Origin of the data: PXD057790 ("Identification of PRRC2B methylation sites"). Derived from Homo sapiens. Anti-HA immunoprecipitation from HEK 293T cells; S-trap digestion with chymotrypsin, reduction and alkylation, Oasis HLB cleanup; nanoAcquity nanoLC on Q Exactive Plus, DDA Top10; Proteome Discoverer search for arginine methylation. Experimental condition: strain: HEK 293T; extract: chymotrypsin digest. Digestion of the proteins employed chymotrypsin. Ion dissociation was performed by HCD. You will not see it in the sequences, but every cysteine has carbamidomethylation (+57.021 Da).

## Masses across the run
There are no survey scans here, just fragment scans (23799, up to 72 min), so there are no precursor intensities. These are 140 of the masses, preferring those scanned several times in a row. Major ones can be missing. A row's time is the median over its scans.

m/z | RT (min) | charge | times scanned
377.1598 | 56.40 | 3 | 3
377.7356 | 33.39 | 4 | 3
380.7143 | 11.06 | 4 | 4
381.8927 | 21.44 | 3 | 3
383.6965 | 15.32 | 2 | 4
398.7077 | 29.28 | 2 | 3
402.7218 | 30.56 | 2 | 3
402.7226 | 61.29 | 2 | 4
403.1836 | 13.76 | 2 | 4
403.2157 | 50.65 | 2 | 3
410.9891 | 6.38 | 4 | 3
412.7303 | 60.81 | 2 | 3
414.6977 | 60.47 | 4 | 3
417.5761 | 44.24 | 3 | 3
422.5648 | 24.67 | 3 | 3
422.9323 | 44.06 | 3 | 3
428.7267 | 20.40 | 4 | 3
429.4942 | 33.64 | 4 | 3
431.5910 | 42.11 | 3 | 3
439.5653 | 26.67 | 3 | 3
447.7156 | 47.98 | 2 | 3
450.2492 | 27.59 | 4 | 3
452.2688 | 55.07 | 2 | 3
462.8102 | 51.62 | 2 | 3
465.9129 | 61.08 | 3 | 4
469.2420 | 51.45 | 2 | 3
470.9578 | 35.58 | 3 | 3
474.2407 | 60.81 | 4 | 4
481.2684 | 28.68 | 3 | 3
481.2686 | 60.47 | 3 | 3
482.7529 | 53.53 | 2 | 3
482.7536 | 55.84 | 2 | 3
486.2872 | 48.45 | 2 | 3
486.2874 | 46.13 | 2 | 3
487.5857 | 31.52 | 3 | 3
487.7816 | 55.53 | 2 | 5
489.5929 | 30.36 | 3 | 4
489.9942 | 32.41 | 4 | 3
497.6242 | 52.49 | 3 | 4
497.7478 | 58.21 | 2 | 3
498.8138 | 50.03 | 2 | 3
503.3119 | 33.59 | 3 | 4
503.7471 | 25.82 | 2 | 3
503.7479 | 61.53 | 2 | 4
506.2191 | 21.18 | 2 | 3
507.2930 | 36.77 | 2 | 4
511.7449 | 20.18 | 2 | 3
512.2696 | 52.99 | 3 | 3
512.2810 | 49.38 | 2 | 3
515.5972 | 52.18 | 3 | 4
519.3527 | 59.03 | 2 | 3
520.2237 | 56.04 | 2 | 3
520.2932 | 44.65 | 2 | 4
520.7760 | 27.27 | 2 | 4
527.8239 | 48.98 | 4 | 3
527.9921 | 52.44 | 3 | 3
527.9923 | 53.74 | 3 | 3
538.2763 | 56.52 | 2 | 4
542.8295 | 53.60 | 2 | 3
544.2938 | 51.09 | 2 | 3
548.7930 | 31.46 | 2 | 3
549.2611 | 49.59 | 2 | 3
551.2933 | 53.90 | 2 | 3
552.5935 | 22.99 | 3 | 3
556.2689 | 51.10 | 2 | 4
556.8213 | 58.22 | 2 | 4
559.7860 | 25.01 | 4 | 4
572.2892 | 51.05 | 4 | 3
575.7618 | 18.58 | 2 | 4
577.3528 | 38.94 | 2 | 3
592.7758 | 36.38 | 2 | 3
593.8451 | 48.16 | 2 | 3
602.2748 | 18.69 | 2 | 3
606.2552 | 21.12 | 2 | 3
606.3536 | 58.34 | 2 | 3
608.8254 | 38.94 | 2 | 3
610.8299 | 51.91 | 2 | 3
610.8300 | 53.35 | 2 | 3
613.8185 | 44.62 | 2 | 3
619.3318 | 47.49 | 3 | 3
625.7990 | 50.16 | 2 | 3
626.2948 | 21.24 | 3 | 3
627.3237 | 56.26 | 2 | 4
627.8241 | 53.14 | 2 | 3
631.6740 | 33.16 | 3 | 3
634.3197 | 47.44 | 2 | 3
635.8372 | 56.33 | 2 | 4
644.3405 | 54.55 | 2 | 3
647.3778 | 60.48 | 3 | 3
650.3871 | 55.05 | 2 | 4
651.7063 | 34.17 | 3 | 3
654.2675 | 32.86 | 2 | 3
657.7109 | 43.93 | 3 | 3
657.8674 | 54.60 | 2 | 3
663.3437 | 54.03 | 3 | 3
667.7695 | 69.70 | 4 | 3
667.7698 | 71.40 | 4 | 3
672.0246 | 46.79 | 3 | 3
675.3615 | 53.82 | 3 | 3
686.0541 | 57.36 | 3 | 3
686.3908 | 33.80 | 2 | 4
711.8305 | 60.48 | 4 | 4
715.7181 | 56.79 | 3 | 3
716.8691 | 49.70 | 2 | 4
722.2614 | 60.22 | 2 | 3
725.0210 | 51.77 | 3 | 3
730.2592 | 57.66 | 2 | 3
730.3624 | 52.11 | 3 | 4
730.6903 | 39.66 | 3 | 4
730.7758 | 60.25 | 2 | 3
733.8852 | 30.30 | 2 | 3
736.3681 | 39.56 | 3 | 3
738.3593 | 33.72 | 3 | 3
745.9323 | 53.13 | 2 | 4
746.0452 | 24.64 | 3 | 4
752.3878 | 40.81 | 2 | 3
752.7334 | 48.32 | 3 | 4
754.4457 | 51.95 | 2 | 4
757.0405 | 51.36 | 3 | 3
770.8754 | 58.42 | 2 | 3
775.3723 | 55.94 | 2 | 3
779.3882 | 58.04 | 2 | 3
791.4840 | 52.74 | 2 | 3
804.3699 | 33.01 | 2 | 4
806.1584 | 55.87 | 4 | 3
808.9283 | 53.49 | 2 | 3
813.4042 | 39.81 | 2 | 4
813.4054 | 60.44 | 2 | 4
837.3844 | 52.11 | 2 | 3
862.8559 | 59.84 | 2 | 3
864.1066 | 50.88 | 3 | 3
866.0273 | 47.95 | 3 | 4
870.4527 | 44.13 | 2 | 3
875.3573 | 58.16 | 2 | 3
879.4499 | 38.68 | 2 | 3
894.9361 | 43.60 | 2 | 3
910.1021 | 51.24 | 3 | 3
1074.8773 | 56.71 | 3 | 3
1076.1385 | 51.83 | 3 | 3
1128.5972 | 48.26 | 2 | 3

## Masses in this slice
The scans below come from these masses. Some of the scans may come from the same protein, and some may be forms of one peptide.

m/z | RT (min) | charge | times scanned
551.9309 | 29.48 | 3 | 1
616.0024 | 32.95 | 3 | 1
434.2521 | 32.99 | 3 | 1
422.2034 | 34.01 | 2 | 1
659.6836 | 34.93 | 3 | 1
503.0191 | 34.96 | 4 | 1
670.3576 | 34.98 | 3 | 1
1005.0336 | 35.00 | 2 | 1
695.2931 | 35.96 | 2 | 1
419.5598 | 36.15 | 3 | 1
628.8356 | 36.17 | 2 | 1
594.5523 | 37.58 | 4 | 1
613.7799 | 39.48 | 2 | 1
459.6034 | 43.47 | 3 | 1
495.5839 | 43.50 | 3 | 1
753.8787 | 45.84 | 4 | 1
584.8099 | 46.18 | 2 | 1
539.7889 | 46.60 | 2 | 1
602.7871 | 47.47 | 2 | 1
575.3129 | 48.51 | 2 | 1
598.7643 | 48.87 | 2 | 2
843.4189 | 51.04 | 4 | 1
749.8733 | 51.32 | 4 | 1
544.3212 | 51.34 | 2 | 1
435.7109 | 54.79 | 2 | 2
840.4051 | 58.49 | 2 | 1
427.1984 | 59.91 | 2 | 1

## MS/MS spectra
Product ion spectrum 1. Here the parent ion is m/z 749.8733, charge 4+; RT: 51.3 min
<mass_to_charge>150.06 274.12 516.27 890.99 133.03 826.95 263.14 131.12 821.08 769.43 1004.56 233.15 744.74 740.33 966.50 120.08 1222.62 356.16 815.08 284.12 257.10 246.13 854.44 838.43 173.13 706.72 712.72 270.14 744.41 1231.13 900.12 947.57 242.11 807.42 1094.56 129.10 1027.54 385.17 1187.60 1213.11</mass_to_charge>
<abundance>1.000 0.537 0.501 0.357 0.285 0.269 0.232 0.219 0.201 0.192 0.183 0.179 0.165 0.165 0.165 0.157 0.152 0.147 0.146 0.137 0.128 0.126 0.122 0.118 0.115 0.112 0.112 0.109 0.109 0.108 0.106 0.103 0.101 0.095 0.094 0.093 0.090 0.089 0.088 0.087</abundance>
Peak annotations: {"120.08": "immonium F", "150.06": "y1", "246.13": "a2", "263.14": "y2", "274.12": "b2", "821.08": "b21 3+", "1187.60": "b20 2+", "1231.13": "b21 2+"}
Best match: ICSQEESIKPKNIVEKIDFDSVSSIM (60%)
Source protein: Eukaryotic translation initiation factor 3 subunit K (EIF3K, Q9UBQ5), if the peptide is right

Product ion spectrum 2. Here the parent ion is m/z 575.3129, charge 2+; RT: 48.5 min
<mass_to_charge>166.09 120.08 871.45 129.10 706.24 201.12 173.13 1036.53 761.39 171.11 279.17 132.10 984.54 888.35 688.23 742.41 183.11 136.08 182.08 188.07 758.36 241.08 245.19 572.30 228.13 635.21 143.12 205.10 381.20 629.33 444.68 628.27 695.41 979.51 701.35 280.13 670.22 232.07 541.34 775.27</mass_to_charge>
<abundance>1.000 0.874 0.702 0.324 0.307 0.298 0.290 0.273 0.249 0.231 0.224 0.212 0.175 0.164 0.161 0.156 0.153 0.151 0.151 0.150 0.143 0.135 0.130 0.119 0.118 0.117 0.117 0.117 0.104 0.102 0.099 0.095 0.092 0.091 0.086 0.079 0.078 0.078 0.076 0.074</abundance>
Peak annotations: {"120.08": "immonium F", "143.12": "a2", "166.09": "y1", "171.11": "b2", "228.13": "b3", "279.17": "y2", "572.30": "b6", "629.33": "b7", "742.41": "b8", "871.45": "b9", "979.51": "y9", "984.54": "b10", "1036.53": "y10"}
Best match: LGGSEKGLELF (99%)
Source protein: Protein Njmu-R1 (C17orf75, Q9HAS0)

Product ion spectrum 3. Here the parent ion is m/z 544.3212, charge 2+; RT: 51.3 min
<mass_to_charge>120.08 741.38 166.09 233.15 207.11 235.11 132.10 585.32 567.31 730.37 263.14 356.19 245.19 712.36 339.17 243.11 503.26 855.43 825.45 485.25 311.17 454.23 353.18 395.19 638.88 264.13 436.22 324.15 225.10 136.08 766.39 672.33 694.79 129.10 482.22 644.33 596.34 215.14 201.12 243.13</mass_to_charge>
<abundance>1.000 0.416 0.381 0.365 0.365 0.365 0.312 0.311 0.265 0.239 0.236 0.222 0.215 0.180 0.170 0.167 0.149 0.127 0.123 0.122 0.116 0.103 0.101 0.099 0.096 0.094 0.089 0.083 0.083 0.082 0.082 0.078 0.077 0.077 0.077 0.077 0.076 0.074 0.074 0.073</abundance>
Peak annotations: {"132.10": "y1", "245.19": "y2", "712.36": "b7-H2O", "730.37": "b7", "825.45": "b8-H2O"}
Best match: QTTVTAQILL (80%)
Source protein: Eukaryotic translation initiation factor 3 subunit K (EIF3K, Q9UBQ5), if the peptide is right
Probably mixed in: QNIFPPSATL/2 at m/z 544.29, with y2 233.15, b2 243.11, b3 356.19, b4 503.26, y6 585.32, b8 855.43

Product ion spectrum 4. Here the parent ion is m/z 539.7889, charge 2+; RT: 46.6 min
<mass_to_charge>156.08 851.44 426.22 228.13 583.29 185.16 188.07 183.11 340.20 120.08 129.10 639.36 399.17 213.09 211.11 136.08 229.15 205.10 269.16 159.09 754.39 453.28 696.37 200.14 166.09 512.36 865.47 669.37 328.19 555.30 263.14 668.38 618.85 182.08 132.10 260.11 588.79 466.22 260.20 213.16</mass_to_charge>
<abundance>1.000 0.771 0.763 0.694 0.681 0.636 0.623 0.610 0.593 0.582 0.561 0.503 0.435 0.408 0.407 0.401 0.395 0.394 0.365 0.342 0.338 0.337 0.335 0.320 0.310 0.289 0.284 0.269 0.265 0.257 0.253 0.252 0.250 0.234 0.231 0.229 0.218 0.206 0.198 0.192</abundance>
Peak annotations: {"156.08": "y1", "159.09": "immonium W", "200.14": "a2", "211.11": "b2-NH3", "228.13": "b2", "269.16": "y2", "340.20": "y3", "399.17": "int(PDW)", "426.22": "y7 2+", "453.28": "y4", "583.29": "int(PDWIA)", "639.36": "y5", "696.37": "int(PDWIAL)", "754.39": "y6", "851.44": "y7"}
Best match: INPDWIALH (99%)
Source protein: Dolichyl pyrophosphate Man9GlcNAc2 alpha-1,3-glucosyltransferase (ALG6, Q9Y672)

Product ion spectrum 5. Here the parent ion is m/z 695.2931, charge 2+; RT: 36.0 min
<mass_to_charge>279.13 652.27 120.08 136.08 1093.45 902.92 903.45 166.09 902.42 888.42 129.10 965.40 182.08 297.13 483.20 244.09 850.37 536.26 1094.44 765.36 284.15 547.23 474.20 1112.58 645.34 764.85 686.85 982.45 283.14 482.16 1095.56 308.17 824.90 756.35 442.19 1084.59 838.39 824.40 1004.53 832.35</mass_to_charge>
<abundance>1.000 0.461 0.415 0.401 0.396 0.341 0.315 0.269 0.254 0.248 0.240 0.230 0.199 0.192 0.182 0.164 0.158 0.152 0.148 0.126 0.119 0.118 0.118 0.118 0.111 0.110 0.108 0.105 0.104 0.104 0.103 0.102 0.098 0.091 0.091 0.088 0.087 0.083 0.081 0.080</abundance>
Peak annotations: {"120.08": "immonium F", "166.09": "y1", "297.13": "y2", "308.17": "b3", "442.19": "int(PTDQ)", "474.20": "b9-H2O 2+", "482.16": "int(HNDD)", "483.20": "b9 2+", "547.23": "b10 2+", "652.27": "b6", "832.35": "b8-H2O", "850.37": "b8", "965.40": "b9", "1093.45": "b10"}
Best match: VAHNDDPTDQMF (95%)
Source protein: DNA-directed RNA polymerases I, II, and III subunit RPABC1 (POLR2E, P19388)

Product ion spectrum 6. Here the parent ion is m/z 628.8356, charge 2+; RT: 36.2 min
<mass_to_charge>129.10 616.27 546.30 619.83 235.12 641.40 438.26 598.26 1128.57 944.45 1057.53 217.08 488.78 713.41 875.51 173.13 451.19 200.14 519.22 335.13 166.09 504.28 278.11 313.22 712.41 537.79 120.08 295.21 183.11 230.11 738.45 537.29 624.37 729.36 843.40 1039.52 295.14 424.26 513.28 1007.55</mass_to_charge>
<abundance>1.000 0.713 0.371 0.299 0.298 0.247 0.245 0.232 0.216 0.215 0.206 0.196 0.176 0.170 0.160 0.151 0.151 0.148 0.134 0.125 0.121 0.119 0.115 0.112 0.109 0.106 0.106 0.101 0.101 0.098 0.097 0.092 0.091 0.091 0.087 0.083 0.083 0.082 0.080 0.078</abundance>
Peak annotations: {"120.08": "immonium F", "166.09": "y1", "183.11": "b2-NH3", "200.14": "b2", "217.08": "int(TD)", "235.12": "int(PH)", "295.21": "b3-H2O", "313.22": "b3", "438.26": "b8 2+", "451.19": "int(PHTD)", "488.78": "b9 2+", "519.22": "y4", "537.29": "b10-H2O 2+", "537.79": "b10-NH3 2+", "546.30": "b10 2+", "598.26": "y5-H2O", "616.27": "y5", "619.83": "p-H2O 2+", "624.37": "b6-NH3", "641.40": "b6", "729.36": "y6", "738.45": "b7", "843.40": "y7", "875.51": "b8", "944.45": "y8", "1039.52": "y9-H2O", "1057.53": "y9", "1128.57": "y10"}
Best match: KALTNLPHTDF (99%)
Source protein: Eukaryotic translation initiation factor 3 subunit K (EIF3K, Q9UBQ5)

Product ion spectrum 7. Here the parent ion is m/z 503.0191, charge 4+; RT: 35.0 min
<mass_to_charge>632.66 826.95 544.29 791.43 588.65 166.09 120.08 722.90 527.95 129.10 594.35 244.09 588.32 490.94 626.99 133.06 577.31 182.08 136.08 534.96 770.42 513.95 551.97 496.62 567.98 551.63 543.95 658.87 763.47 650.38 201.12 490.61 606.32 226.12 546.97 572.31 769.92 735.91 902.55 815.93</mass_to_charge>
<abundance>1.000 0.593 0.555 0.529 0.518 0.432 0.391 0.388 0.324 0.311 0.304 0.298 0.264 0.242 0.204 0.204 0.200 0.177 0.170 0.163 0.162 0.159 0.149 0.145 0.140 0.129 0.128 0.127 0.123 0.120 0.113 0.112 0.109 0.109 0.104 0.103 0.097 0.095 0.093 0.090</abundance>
Peak annotations: {"136.08": "immonium Y", "182.08": "y1", "201.12": "a2", "244.09": "int(DQ)", "527.95": "y12 3+", "551.63": "y13 3+", "551.97": "y13 3+ 13C", "572.31": "b14 3+", "594.35": "y9 2+", "632.66": "y15 3+", "658.87": "y10 2+", "722.90": "y11 2+", "791.43": "y12 2+", "826.95": "y13 2+", "902.55": "y7"}
Best match: IDQAHQEERPIRQILY (99%)
Source protein: Eukaryotic translation initiation factor 3 subunit K (EIF3K, Q9UBQ5)

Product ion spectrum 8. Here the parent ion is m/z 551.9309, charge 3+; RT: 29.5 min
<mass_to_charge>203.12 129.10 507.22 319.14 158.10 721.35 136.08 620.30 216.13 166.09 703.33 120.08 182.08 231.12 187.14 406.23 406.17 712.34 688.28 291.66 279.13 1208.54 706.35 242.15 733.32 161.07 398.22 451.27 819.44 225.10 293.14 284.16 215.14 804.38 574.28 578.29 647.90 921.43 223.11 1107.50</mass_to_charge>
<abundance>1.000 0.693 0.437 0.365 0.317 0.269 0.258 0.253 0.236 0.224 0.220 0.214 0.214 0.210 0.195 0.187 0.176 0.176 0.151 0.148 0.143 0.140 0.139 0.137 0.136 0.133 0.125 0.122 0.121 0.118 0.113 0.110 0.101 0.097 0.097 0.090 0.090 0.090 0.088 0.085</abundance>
Peak annotations: {"136.08": "immonium Y", "182.08": "y1", "187.14": "int(TI-CO)", "203.12": "a2", "215.14": "int(TI)", "216.13": "int(SK)", "225.10": "int(SH)", "231.12": "b2", "319.14": "y2", "406.17": "y3", "507.22": "y4", "574.28": "b11 2+", "620.30": "y5", "712.34": "y13 2+", "721.35": "y6", "804.38": "b8", "921.43": "y8", "1107.50": "y10", "1208.54": "y11"}
Best match: MVSKTGEAETITSHY (99%)
Source protein: ER lumen protein-retaining receptor 1 (KDELR1, P24390)

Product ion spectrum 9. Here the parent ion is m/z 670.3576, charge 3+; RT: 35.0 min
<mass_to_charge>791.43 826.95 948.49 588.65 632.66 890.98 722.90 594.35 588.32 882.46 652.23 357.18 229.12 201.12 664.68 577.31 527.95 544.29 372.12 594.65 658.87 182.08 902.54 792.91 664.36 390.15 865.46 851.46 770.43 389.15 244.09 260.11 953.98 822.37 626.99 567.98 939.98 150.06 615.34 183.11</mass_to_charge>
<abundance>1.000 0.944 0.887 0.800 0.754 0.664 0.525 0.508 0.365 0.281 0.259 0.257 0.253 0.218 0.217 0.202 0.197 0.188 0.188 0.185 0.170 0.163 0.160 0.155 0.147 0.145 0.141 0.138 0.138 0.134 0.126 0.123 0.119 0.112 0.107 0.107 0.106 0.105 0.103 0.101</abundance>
The same neutral mass as scan 7, at another charge and at about the same time. The peaks in common include that scan's y1, y7, y9 2+, y10 2+, y11 2+, y12 2+, y13 2+ and y15 3+.
Peak annotations: {"182.08": "y1", "201.12": "a2", "229.12": "b2", "244.09": "int(DQ)", "357.18": "b3", "594.35": "y9 2+", "632.66": "y15 3+", "658.87": "y10 2+", "664.36": "p-H2O 3+", "664.68": "p-NH3 3+", "722.90": "y11 2+", "791.43": "y12 2+", "822.37": "b7", "826.95": "y13 2+", "882.46": "y14-NH3 2+", "890.98": "y14 2+", "902.54": "y7", "939.98": "y15-NH3 2+", "948.49": "y15 2+"}
Best match: IDQAHQEERPIRQILY (99%)
Source protein: Eukaryotic translation initiation factor 3 subunit K (EIF3K, Q9UBQ5)

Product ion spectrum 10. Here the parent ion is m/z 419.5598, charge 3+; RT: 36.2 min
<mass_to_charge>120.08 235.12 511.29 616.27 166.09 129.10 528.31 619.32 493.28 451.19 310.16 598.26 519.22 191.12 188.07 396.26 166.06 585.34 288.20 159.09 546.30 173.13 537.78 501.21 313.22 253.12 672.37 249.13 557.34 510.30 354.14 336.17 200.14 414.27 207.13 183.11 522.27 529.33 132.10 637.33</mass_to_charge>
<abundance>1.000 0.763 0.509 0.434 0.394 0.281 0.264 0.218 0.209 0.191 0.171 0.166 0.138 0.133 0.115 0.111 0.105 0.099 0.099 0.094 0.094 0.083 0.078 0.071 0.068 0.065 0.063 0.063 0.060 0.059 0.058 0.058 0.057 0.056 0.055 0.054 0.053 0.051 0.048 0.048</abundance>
Same neutral mass as scan 6, in a different charge state and at about the same time. Shared peaks include scan 6's b2, b3, b10 2+, y1, y4 and y5.
Peak annotations: {"120.08": "immonium F", "166.09": "y1", "183.11": "b2-NH3", "200.14": "b2", "207.13": "int(PH-CO)", "235.12": "int(PH)", "313.22": "b3", "336.17": "int(PHT)", "354.14": "int(HTD)", "396.26": "b4-H2O", "414.27": "b4", "451.19": "int(PHTD)", "501.21": "y4-H2O", "510.30": "b5-H2O", "511.29": "b5-NH3", "519.22": "y4", "528.31": "b5", "537.78": "b10-NH3 2+", "546.30": "b10 2+", "598.26": "y5-H2O", "616.27": "y5"}
Best match: KALTNLPHTDF (99%)
Source protein: Eukaryotic translation initiation factor 3 subunit K (EIF3K, Q9UBQ5)

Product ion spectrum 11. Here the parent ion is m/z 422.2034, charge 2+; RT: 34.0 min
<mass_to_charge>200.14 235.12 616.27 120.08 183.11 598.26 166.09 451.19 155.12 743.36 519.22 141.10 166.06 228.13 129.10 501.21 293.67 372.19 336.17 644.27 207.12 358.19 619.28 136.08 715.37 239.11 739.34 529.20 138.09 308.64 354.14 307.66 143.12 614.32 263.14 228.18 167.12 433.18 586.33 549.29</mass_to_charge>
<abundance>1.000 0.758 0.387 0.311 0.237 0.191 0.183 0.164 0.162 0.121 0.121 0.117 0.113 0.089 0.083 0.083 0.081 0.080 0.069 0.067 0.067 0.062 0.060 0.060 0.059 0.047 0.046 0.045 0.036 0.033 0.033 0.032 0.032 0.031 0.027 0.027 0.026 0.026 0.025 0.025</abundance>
Compared with scan 6, the neutral mass is about 413.26 Da lighter. The peaks in common include scan 6's y1, y4 and y5. Shifted by that mass: scan 6's b6 to 228.13 (b2 here).
Peak annotations: {"120.08": "immonium F", "166.09": "y1", "200.14": "a2", "207.12": "int(PH-CO)", "228.13": "b2", "235.12": "int(PH)", "239.11": "int(HT)", "308.64": "y5 2+", "336.17": "int(PHT)", "354.14": "int(HTD)", "451.19": "int(PHTD)", "501.21": "y4-H2O", "519.22": "y4", "598.26": "y5-H2O", "616.27": "y5"}
Best match: NLPHTDF (90%)
Source protein: Eukaryotic translation initiation factor 3 subunit K (EIF3K, Q9UBQ5)

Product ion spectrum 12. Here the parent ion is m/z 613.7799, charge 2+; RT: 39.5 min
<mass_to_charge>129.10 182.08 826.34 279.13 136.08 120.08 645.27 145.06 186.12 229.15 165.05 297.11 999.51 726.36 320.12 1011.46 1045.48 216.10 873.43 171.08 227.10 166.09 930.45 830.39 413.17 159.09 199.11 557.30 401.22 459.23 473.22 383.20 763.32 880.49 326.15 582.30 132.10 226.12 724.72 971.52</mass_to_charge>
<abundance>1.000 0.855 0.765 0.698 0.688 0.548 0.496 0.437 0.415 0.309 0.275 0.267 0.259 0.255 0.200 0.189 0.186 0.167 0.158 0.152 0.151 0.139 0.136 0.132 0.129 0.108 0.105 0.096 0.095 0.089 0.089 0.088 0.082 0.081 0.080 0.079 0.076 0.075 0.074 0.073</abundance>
Peak annotations: {"120.08": "immonium F", "136.08": "immonium Y", "145.06": "b2", "182.08": "y1", "186.12": "int(GK)", "216.10": "b3", "297.11": "y2", "320.12": "int(FGD)", "326.15": "int(PPM)", "383.20": "b5-H2O", "401.22": "b5", "473.22": "int(PPMF)", "645.27": "int(PPMFGD)", "726.36": "b8", "826.34": "y7", "873.43": "b9", "930.45": "b10", "1011.46": "y9", "1045.48": "b11"}
Best match: SGAGKPPMFGDY (99%)
Source protein: Dolichyl pyrophosphate Man9GlcNAc2 alpha-1,3-glucosyltransferase (ALG6, Q9Y672)

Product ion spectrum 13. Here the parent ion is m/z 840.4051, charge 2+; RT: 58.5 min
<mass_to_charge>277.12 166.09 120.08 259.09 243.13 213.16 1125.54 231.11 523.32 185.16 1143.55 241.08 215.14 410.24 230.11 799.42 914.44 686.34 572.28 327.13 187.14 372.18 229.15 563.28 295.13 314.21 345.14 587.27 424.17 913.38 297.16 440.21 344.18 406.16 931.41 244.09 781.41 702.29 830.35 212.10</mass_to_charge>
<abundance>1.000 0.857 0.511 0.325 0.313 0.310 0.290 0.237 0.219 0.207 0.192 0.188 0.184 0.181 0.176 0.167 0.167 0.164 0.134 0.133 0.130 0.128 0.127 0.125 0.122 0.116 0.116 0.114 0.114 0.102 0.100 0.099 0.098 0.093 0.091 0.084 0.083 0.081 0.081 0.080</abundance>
Peak annotations: {"120.08": "immonium F", "166.09": "y1", "185.16": "a2", "187.14": "int(TL-CO)", "212.10": "int(TQ-H2O)", "213.16": "b2", "215.14": "int(TL)", "230.11": "int(TQ)", "241.08": "int(EE-H2O)", "243.13": "int(EL)", "244.09": "int(QD)", "259.09": "int(EE)", "277.12": "y2-H2O", "295.13": "y2", "314.21": "b3", "327.13": "int(TQD-H2O)", "344.18": "int(TLE)", "345.14": "int(TQD)", "372.18": "int(LEE)", "406.16": "y3-H2O", "424.17": "y3", "686.34": "b6", "781.41": "b7-H2O", "799.42": "b7", "914.44": "b8", "1125.54": "b10-H2O", "1143.55": "b10"}
Best match: LVTQDELDQTLEEF (99%)
Source protein: DNA-directed RNA polymerases I, II, and III subunit RPABC1 (POLR2E, P19388)

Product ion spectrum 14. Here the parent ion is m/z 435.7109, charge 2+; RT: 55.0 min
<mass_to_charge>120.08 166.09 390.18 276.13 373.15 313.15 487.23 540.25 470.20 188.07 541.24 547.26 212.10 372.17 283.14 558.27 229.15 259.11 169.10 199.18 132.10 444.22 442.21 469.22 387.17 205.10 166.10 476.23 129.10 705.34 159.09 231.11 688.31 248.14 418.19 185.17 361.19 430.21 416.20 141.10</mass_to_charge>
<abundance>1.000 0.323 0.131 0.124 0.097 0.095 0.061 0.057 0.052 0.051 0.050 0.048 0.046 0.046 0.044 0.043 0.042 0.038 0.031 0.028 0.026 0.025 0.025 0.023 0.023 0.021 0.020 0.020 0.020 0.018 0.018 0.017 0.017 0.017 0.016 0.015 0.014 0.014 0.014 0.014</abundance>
Peak annotations: {"120.08": "immonium F", "141.10": "int(PA-CO)", "166.09": "y1", "169.10": "int(PA)", "212.10": "int(NP)", "248.14": "a2", "259.11": "b2-NH3", "276.13": "b2", "283.14": "int(NPA)", "313.15": "y2", "372.17": "b3-H2O", "373.15": "b3-NH3", "390.18": "b3", "430.21": "int(FNPA)", "469.22": "b4-H2O", "470.20": "b4-NH3", "487.23": "b4", "540.25": "b5-H2O", "541.24": "b5-NH3", "558.27": "b5", "688.31": "b6-NH3", "705.34": "b6"}
Best match: QFNPAFF (99%)
Source protein: Eukaryotic translation initiation factor 3 subunit K (EIF3K, Q9UBQ5)

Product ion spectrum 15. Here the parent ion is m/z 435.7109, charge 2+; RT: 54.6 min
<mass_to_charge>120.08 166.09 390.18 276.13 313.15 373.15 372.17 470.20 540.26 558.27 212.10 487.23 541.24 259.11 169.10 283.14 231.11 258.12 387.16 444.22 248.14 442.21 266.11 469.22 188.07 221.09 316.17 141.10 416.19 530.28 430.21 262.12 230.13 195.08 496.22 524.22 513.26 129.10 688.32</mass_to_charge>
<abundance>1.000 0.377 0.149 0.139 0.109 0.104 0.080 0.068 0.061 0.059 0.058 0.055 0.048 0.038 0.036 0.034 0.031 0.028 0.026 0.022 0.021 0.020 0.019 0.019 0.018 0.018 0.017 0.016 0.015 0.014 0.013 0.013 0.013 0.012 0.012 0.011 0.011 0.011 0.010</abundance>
Same precursor as scan 14 and at about the same time. The peaks in common include scan 14's b2, b3, b4, b5, y1 and y2.
Peak annotations: {"120.08": "immonium F", "141.10": "int(PA-CO)", "166.09": "y1", "169.10": "int(PA)", "212.10": "int(NP)", "248.14": "a2", "258.12": "b2-H2O", "259.11": "b2-NH3", "262.12": "int(FN)", "276.13": "b2", "283.14": "int(NPA)", "313.15": "y2", "316.17": "int(PAF)", "372.17": "b3-H2O", "373.15": "b3-NH3", "390.18": "b3", "430.21": "int(FNPA)", "469.22": "b4-H2O", "470.20": "b4-NH3", "487.23": "b4", "540.26": "b5-H2O", "541.24": "b5-NH3", "558.27": "b5"}
Best match: QFNPAFF (99%)
Source protein: Eukaryotic translation initiation factor 3 subunit K (EIF3K, Q9UBQ5)

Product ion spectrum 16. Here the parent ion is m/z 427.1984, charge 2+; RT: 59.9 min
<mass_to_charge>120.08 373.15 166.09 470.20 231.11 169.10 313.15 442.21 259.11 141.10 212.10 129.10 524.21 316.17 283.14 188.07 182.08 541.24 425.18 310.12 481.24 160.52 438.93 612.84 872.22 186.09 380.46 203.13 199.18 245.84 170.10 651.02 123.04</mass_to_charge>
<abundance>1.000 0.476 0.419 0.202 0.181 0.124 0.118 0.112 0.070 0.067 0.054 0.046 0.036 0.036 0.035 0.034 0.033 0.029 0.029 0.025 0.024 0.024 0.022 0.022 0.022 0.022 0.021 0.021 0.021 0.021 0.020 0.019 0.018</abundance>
Relative to scan 14, this peptide measures about 17.02 Da lighter. Shared peaks include scan 14's y1 and y2. Shifted by that mass: that scan's b2 to 259.11, b3 to 373.15, b4 to 470.20, b5 to 541.24.
Peak annotations: {"120.08": "immonium F", "141.10": "int(PA-CO)", "166.09": "y1", "169.10": "int(PA)", "212.10": "int(NP)", "231.11": "a2", "259.11": "b2", "283.14": "int(NPA)", "313.15": "y2", "316.17": "int(PAF)", "373.15": "b3", "442.21": "a4", "470.20": "b4", "481.24": "y4", "524.21": "b5-NH3", "541.24": "b5"}
Best match: [Gln->pyro-Glu]-QFNPAFF (99%)
Source protein: Eukaryotic translation initiation factor 3 subunit K (EIF3K, Q9UBQ5)

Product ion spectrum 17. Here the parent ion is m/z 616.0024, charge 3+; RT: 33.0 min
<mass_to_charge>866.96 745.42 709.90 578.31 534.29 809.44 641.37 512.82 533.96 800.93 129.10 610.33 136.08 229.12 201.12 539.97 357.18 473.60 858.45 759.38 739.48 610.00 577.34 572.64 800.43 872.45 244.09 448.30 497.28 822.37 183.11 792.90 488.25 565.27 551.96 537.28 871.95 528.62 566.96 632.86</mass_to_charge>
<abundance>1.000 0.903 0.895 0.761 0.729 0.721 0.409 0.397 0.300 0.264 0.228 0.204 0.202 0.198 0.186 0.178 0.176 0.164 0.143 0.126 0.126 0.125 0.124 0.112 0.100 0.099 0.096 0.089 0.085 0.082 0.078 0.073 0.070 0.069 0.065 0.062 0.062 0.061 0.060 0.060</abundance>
Relative to scan 7, this peptide measures about 163.06 Da lighter. Moved by the same mass, divided by the ion's charge: scan 7's y7 to 739.48 (y6 here), y9 2+ to 512.82 (y8 2+ here), y10 2+ to 577.34 (y9 2+ here), y11 2+ to 641.37 (y10 2+ here), y12 2+ to 709.90 (y11 2+ here).
Peak annotations: {"201.12": "a2", "229.12": "b2", "244.09": "int(DQ)", "357.18": "b3", "448.30": "y7 2+", "497.28": "y12 3+", "512.82": "y8 2+", "537.28": "a5", "539.97": "y13 3+", "565.27": "b5", "577.34": "y9 2+", "578.31": "y14 3+", "610.00": "p-H2O 3+", "610.33": "p-NH3 3+", "632.86": "y10-NH3 2+", "641.37": "y10 2+", "709.90": "y11 2+", "739.48": "y6", "745.42": "y12 2+", "792.90": "b13-NH3 2+", "800.43": "y13-H2O 2+", "800.93": "y13-NH3 2+", "809.44": "y13 2+", "822.37": "b7", "858.45": "y14-NH3 2+", "866.96": "y14 2+"}
Best match: IDQAHQEERPIRQIL (99%)
Source protein: Eukaryotic translation initiation factor 3 subunit K (EIF3K, Q9UBQ5)

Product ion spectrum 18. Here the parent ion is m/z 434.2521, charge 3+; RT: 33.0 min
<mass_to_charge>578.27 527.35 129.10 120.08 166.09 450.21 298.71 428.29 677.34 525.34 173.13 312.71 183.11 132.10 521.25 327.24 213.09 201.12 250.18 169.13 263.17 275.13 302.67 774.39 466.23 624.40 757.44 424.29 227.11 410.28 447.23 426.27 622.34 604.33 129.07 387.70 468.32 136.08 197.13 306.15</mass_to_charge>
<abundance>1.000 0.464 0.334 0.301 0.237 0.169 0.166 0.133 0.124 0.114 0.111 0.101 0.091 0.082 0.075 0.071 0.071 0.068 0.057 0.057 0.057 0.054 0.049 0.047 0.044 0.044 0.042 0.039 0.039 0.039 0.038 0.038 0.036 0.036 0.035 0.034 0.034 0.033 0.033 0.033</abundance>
Peak annotations: {"129.07": "int(GA)", "169.13": "int(VP-CO)", "173.13": "a2", "183.11": "b2-H2O", "197.13": "int(VP)", "201.12": "b2", "312.71": "b6 2+", "327.24": "int(KVV)", "387.70": "y8 2+", "410.28": "b4-H2O", "424.29": "int(KVVP)", "426.27": "b9 2+", "428.29": "b4", "450.21": "y4", "521.25": "y5", "527.35": "b5", "578.27": "y6", "624.40": "b6", "677.34": "y7", "774.39": "y8"}
Best match: SIKVVPVGASRGM (99%)
Source protein: Suppressor of SWI4 1 homolog (PPAN, Q9NQ55)

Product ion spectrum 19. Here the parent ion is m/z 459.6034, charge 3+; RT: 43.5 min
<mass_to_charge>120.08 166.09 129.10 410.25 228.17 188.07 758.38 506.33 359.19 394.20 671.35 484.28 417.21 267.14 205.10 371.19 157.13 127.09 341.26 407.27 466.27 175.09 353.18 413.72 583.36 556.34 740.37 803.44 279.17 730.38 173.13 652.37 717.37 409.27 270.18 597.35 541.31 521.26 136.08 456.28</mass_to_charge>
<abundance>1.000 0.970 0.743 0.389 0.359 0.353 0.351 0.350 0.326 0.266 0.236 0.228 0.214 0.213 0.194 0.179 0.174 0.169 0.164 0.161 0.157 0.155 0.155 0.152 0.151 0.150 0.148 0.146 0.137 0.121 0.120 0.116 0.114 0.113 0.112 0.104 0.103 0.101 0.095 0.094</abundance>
Peak annotations: {"120.08": "immonium F", "157.13": "a2", "166.09": "y1", "279.17": "y2", "407.27": "y3", "506.33": "y4", "541.31": "b10-NH3 2+", "597.35": "b11-H2O 2+", "671.35": "b6", "730.38": "a7", "740.37": "b7-H2O", "758.38": "b7"}
Best match: AIRESNSIVKIF (90%)

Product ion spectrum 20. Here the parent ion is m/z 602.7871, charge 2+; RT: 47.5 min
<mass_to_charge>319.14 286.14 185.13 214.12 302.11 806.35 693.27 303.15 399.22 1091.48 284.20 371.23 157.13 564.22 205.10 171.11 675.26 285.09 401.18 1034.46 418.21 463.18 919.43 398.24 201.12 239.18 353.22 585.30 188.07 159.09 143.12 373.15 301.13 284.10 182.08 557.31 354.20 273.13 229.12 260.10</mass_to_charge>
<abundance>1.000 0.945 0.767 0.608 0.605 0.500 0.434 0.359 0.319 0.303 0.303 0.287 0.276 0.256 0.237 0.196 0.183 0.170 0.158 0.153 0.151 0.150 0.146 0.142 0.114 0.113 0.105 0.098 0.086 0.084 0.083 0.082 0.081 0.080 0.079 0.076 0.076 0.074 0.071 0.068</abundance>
Peak annotations: {"143.12": "a2", "171.11": "b2", "201.12": "int(DL-CO)", "229.12": "int(DL)", "286.14": "b3", "303.15": "y2", "371.23": "a4", "399.22": "b4", "463.18": "y3", "564.22": "y4", "675.26": "y5-H2O", "693.27": "y5", "806.35": "y6", "919.43": "y7", "1034.46": "y8", "1091.48": "y9"}
Best match: LGDLLETCHF (99%)
Source protein: Eukaryotic translation initiation factor 3 subunit K (EIF3K, Q9UBQ5)

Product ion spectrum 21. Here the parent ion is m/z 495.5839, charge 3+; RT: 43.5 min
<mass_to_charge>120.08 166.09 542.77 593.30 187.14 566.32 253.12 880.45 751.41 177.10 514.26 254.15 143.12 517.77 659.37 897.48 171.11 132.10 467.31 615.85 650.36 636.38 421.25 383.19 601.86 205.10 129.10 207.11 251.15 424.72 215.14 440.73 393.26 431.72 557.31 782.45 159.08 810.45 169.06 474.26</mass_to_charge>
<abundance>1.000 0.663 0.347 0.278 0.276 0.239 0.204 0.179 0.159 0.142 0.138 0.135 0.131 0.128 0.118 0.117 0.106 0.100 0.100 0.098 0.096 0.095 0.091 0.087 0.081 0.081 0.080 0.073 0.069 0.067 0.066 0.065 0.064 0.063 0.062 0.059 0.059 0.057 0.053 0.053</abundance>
Peak annotations: {"120.08": "immonium F", "143.12": "int(GI-CO)", "159.08": "a2", "166.09": "y1", "169.06": "b2-H2O", "171.11": "int(GI)", "177.10": "int(GF-CO)", "187.14": "int(IT-CO)", "205.10": "int(GF)", "215.14": "int(IT)", "383.19": "b4-H2O", "431.72": "y7-H2O 2+", "440.73": "y7 2+", "514.26": "y8 2+", "542.77": "y9 2+", "593.30": "y10 2+", "636.38": "y5", "751.41": "y6", "880.45": "y7"}
Best match: EGITGFEDSVRKF (99%)
Source protein: Eukaryotic translation initiation factor 3 subunit K (EIF3K, Q9UBQ5)

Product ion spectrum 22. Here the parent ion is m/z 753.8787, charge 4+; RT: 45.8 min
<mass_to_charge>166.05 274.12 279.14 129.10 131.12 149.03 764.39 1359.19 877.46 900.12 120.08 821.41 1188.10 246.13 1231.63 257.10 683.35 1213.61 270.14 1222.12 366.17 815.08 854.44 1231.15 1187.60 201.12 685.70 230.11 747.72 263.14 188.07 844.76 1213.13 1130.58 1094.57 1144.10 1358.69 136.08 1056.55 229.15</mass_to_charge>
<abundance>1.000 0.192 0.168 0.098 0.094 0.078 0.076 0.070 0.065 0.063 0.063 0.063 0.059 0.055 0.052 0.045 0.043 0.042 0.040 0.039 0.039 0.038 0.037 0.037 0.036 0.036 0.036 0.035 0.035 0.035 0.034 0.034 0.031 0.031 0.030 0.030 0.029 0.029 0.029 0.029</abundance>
Peak annotations: {"120.08": "immonium F", "166.05": "y1", "201.12": "int(SI)", "246.13": "a2", "274.12": "b2", "279.14": "y2", "366.17": "y3", "764.39": "b13 2+", "1056.55": "b18 2+", "1187.60": "b20 2+", "1188.10": "b20 2+ 13C", "1358.69": "b24-H2O 2+", "1359.19": "b24-H2O 2+ 13C"}
Best match: ICSQEESIKPKNIVEKIDFDSVSSIM[Oxidation] (90%)
Source protein: Eukaryotic translation initiation factor 3 subunit K (EIF3K, Q9UBQ5)

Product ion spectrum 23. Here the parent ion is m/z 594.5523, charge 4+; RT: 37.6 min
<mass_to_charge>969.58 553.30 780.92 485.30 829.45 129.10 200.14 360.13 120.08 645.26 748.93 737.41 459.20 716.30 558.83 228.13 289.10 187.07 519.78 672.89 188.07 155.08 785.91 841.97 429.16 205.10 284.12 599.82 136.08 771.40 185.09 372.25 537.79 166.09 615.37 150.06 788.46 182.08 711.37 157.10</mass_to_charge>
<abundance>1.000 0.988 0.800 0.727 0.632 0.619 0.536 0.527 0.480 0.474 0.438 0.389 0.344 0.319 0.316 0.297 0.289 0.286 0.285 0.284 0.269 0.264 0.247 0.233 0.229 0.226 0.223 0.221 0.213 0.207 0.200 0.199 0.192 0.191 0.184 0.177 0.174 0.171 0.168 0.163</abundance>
Peak annotations: {"120.08": "immonium F", "129.10": "int(VG-CO)", "157.10": "int(VG)", "185.09": "int(PS)", "187.07": "int(GE)", "200.14": "y3-NH3 2+", "228.13": "int(AVG)", "289.10": "b2", "360.13": "b3", "372.25": "y6 2+", "429.16": "int(PSED)", "459.20": "b4", "485.30": "y8 2+", "553.30": "y14 3+", "558.83": "y9 2+", "615.37": "y10 2+", "645.26": "b6", "672.89": "y11 2+", "716.30": "b7", "737.41": "y12 2+", "780.92": "y13 2+", "829.45": "y14 2+", "969.58": "y8"}
Best match: CQAVGEAPSEDLFPEAKQKRL via the M+2 peak (99%)
Source protein: Suppressor of SWI4 1 homolog (PPAN, Q9NQ55)

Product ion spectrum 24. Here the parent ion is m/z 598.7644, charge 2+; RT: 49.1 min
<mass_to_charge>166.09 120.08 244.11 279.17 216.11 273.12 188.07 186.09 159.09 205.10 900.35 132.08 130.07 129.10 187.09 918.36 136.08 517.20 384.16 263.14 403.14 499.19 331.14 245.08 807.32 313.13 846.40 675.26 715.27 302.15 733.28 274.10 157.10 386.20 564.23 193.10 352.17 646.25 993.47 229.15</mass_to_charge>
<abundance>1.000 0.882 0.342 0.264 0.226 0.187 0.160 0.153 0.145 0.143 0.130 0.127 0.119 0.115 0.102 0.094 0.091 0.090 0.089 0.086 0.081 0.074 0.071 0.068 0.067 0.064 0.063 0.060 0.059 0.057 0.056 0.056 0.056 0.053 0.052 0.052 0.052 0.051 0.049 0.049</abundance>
Peak annotations: {"120.08": "immonium F", "159.09": "immonium W", "166.09": "y1", "186.09": "int(GQ)", "216.11": "a2", "244.11": "b2", "245.08": "int(DE)", "273.12": "int(SGQ)", "274.10": "int(SAD)", "279.17": "y2", "313.13": "b3-H2O", "331.14": "b3", "384.16": "b4-H2O", "386.20": "int(SGQI)", "403.14": "int(SADE)", "499.19": "b5-H2O", "517.20": "b5", "646.25": "b6", "715.27": "b7-H2O", "733.28": "b7", "900.35": "b9-H2O", "918.36": "b9"}
Best match: GWSADESGQIF (98%)
Source protein: Eukaryotic translation initiation factor 3 subunit K (EIF3K, Q9UBQ5)

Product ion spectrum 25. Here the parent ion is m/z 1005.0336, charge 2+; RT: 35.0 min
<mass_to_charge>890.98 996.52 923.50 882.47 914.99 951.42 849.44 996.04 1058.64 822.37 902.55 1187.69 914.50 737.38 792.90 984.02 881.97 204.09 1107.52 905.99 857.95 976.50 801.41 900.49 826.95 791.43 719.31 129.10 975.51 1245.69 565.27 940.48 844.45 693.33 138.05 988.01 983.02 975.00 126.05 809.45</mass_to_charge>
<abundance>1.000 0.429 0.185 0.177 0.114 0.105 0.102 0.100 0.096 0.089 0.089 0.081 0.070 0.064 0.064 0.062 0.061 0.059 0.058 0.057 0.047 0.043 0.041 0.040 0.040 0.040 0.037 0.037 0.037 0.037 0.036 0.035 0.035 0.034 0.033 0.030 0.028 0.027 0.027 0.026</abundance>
Same neutral mass as scan 9, at another charge and at about the same time. The peaks in common include that scan's b7, y7, y12 2+, y13 2+ and y14 2+.
Peak annotations: {"565.27": "b5", "693.33": "b6", "737.38": "b12 2+", "791.43": "y12 2+", "792.90": "b13-NH3 2+", "801.41": "b13 2+", "822.37": "b7", "826.95": "y13 2+", "849.44": "b14-NH3 2+", "857.95": "b14 2+", "881.97": "y14-H2O 2+", "882.47": "y14-NH3 2+", "890.98": "y14 2+", "902.55": "y7", "905.99": "b15-NH3 2+", "914.50": "b15 2+", "951.42": "b8", "996.52": "p-NH3 2+", "1058.64": "y8", "1107.52": "b9", "1187.69": "y9"}
Best match: IDQAHQEERPIRQILY (99%)
Source protein: Eukaryotic translation initiation factor 3 subunit K (EIF3K, Q9UBQ5)

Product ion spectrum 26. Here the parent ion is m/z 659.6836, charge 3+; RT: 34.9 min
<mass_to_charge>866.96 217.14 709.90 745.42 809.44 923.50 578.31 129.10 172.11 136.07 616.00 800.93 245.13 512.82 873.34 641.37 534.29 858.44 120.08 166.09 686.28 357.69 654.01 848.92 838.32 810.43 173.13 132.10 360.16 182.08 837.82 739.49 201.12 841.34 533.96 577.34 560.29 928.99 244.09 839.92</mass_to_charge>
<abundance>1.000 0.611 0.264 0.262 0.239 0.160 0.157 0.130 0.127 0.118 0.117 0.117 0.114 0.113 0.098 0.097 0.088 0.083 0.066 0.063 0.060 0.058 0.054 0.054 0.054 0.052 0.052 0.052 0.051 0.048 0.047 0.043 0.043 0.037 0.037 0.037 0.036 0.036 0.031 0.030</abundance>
Compared with scan 17, the neutral mass is about 131.04 Da heavier. Recurring here: scan 17's y8 2+, y9 2+, y10 2+, y11 2+, y12 2+, y13 2+, y14 2+ and y14 3+. Shifted by that mass: scan 17's b2 to 360.16 (b3 here).
Peak annotations: {"132.10": "y1", "217.14": "a2", "244.09": "int(DQ)", "245.13": "b2", "360.16": "b3", "512.82": "y8 2+", "577.34": "y9 2+", "578.31": "y14 3+", "616.00": "y15 3+", "641.37": "y10 2+", "654.01": "p-NH3 3+", "709.90": "y11 2+", "739.49": "y6", "745.42": "y12 2+", "800.93": "y13-NH3 2+", "809.44": "y13 2+", "858.44": "y14-NH3 2+", "866.96": "y14 2+", "923.50": "y15 2+"}
Best match: MIDQAHQEERPIRQIL (99%)
Source protein: Eukaryotic translation initiation factor 3 subunit K (EIF3K, Q9UBQ5)

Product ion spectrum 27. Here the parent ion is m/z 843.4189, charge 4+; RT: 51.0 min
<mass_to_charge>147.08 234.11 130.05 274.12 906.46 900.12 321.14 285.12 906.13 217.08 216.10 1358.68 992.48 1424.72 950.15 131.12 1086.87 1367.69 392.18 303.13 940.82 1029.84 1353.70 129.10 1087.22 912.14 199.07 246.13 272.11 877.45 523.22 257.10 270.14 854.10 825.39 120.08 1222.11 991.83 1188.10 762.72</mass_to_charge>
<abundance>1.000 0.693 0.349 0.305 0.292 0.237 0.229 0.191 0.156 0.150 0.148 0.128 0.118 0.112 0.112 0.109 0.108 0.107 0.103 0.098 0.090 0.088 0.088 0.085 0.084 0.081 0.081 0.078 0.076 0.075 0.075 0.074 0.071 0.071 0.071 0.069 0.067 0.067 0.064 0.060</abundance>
Peak annotations: {"120.08": "immonium F", "130.05": "y1-NH3", "147.08": "y1", "216.10": "y2-H2O", "217.08": "y2-NH3", "234.11": "y2", "246.13": "a2", "274.12": "b2", "303.13": "y3-H2O", "321.14": "y3", "392.18": "y4", "523.22": "y5", "854.10": "b22 3+", "1222.11": "b21-H2O 2+", "1358.68": "b24-H2O 2+", "1367.69": "b24 2+"}
Best match: ICSQEESIKPKNIVEKIDFDSVSSIMASSQ via the M+1 peak (80%) / ICSQEESIKPKN[Deamidated]IVEKIDFDSVSSIMASSQ (5%)
Source protein: Eukaryotic translation initiation factor 3 subunit K (EIF3K, Q9UBQ5)

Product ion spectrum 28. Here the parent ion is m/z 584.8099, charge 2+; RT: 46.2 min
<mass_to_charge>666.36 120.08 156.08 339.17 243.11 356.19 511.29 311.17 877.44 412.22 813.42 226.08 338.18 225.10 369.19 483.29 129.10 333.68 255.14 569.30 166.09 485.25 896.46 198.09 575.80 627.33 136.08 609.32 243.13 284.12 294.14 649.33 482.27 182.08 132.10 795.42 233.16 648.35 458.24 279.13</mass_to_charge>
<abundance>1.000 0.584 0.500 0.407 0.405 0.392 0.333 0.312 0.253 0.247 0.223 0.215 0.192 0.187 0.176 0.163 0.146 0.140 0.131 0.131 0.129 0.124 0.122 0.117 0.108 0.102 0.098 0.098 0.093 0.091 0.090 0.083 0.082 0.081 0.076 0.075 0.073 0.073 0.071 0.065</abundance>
Peak annotations: {"120.08": "immonium F", "156.08": "y1", "225.10": "b2-H2O", "226.08": "b2-NH3", "243.11": "b2", "255.14": "y2", "333.68": "y6 2+", "338.18": "b3-H2O", "339.17": "b3-NH3", "356.19": "b3", "369.19": "y3", "412.22": "int(PSIN)", "482.27": "y4", "485.25": "b4-H2O", "511.29": "int(PSINV)", "569.30": "y5", "575.80": "p-H2O 2+", "648.35": "y6-H2O", "649.33": "y6-NH3", "666.36": "y6", "795.42": "y7-H2O", "813.42": "y7", "896.46": "b8-H2O"}
Best match: QNLFPSINVH (99%)
Source protein: Suppressor of SWI4 1 homolog (PPAN, Q9NQ55)

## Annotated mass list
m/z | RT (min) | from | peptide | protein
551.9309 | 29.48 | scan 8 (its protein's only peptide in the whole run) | MVSKTGEAETITSHY | KDELR1 (rests on one peptide)
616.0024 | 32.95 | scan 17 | IDQAHQEERPIRQIL | EIF3K
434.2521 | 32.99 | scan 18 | SIKVVPVGASRGM | PPAN
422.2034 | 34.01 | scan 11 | NLPHTDF | EIF3K
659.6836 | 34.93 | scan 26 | MIDQAHQEERPIRQIL | EIF3K
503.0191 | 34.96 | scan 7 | IDQAHQEERPIRQILY | EIF3K
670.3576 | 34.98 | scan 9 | IDQAHQEERPIRQILY | EIF3K
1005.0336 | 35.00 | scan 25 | IDQAHQEERPIRQILY | EIF3K
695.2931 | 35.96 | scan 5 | VAHNDDPTDQMF | POLR2E
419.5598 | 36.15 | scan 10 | KALTNLPHTDF | EIF3K
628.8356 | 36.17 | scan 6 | KALTNLPHTDF | EIF3K
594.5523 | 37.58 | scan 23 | CQAVGEAPSEDLFPEAKQKRL via the M+2 peak | PPAN
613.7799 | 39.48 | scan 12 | SGAGKPPMFGDY | ALG6
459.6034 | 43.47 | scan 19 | AIRESNSIVKIF | -
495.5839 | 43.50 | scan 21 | EGITGFEDSVRKF | EIF3K
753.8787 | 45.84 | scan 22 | ICSQEESIKPKNIVEKIDFDSVSSIM[Oxidation] | EIF3K
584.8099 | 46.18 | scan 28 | QNLFPSINVH | PPAN
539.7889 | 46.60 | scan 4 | INPDWIALH | ALG6
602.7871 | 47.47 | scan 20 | LGDLLETCHF | EIF3K
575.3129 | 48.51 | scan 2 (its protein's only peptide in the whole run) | LGGSEKGLELF | C17orf75 (rests on one peptide)
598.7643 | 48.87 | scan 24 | GWSADESGQIF | EIF3K
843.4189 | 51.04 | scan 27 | ICSQEESIKPKNIVEKIDFDSVSSIMASSQ via the M+1 peak (uncertain) | EIF3K
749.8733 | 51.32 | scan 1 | ICSQEESIKPKNIVEKIDFDSVSSIM (uncertain) | EIF3K, if the peptide is right
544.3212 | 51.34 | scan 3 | QTTVTAQILL (uncertain) | EIF3K, if the peptide is right
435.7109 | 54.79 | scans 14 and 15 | QFNPAFF | EIF3K
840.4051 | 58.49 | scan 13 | LVTQDELDQTLEEF | POLR2E
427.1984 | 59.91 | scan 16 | [Gln->pyro-Glu]-QFNPAFF | EIF3K

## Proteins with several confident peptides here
- Scans 4 and 12: 2 peptides of Dolichyl pyrophosphate Man9GlcNAc2 alpha-1,3-glucosyltransferase (ALG6, Q9Y672). These scans cover residues 27-38 and 90-98 of its 507 residues.
- Scans 5 and 13: 2 peptides of DNA-directed RNA polymerases I, II, and III subunit RPABC1 (POLR2E, P19388). These scans cover residues 27-40 and 62-73 of its 210 residues.
- Scans 6, 7, 9, 10, 11, 14, 15, 16, 17, 20, 21, 22, 24, 25, 26 and 27: 11 peptides of Eukaryotic translation initiation factor 3 subunit K (EIF3K, Q9UBQ5). These scans cover residues 55-61, 72-82, 88-114, 129-141 and 178-218 of its 218 residues. Scans 1 and 3 may belong here too.
- Scans 18, 23 and 28: 3 peptides of Suppressor of SWI4 1 homolog (PPAN, Q9NQ55). These scans cover residues 161-170, 198-210 and 391-411 of its 473 residues.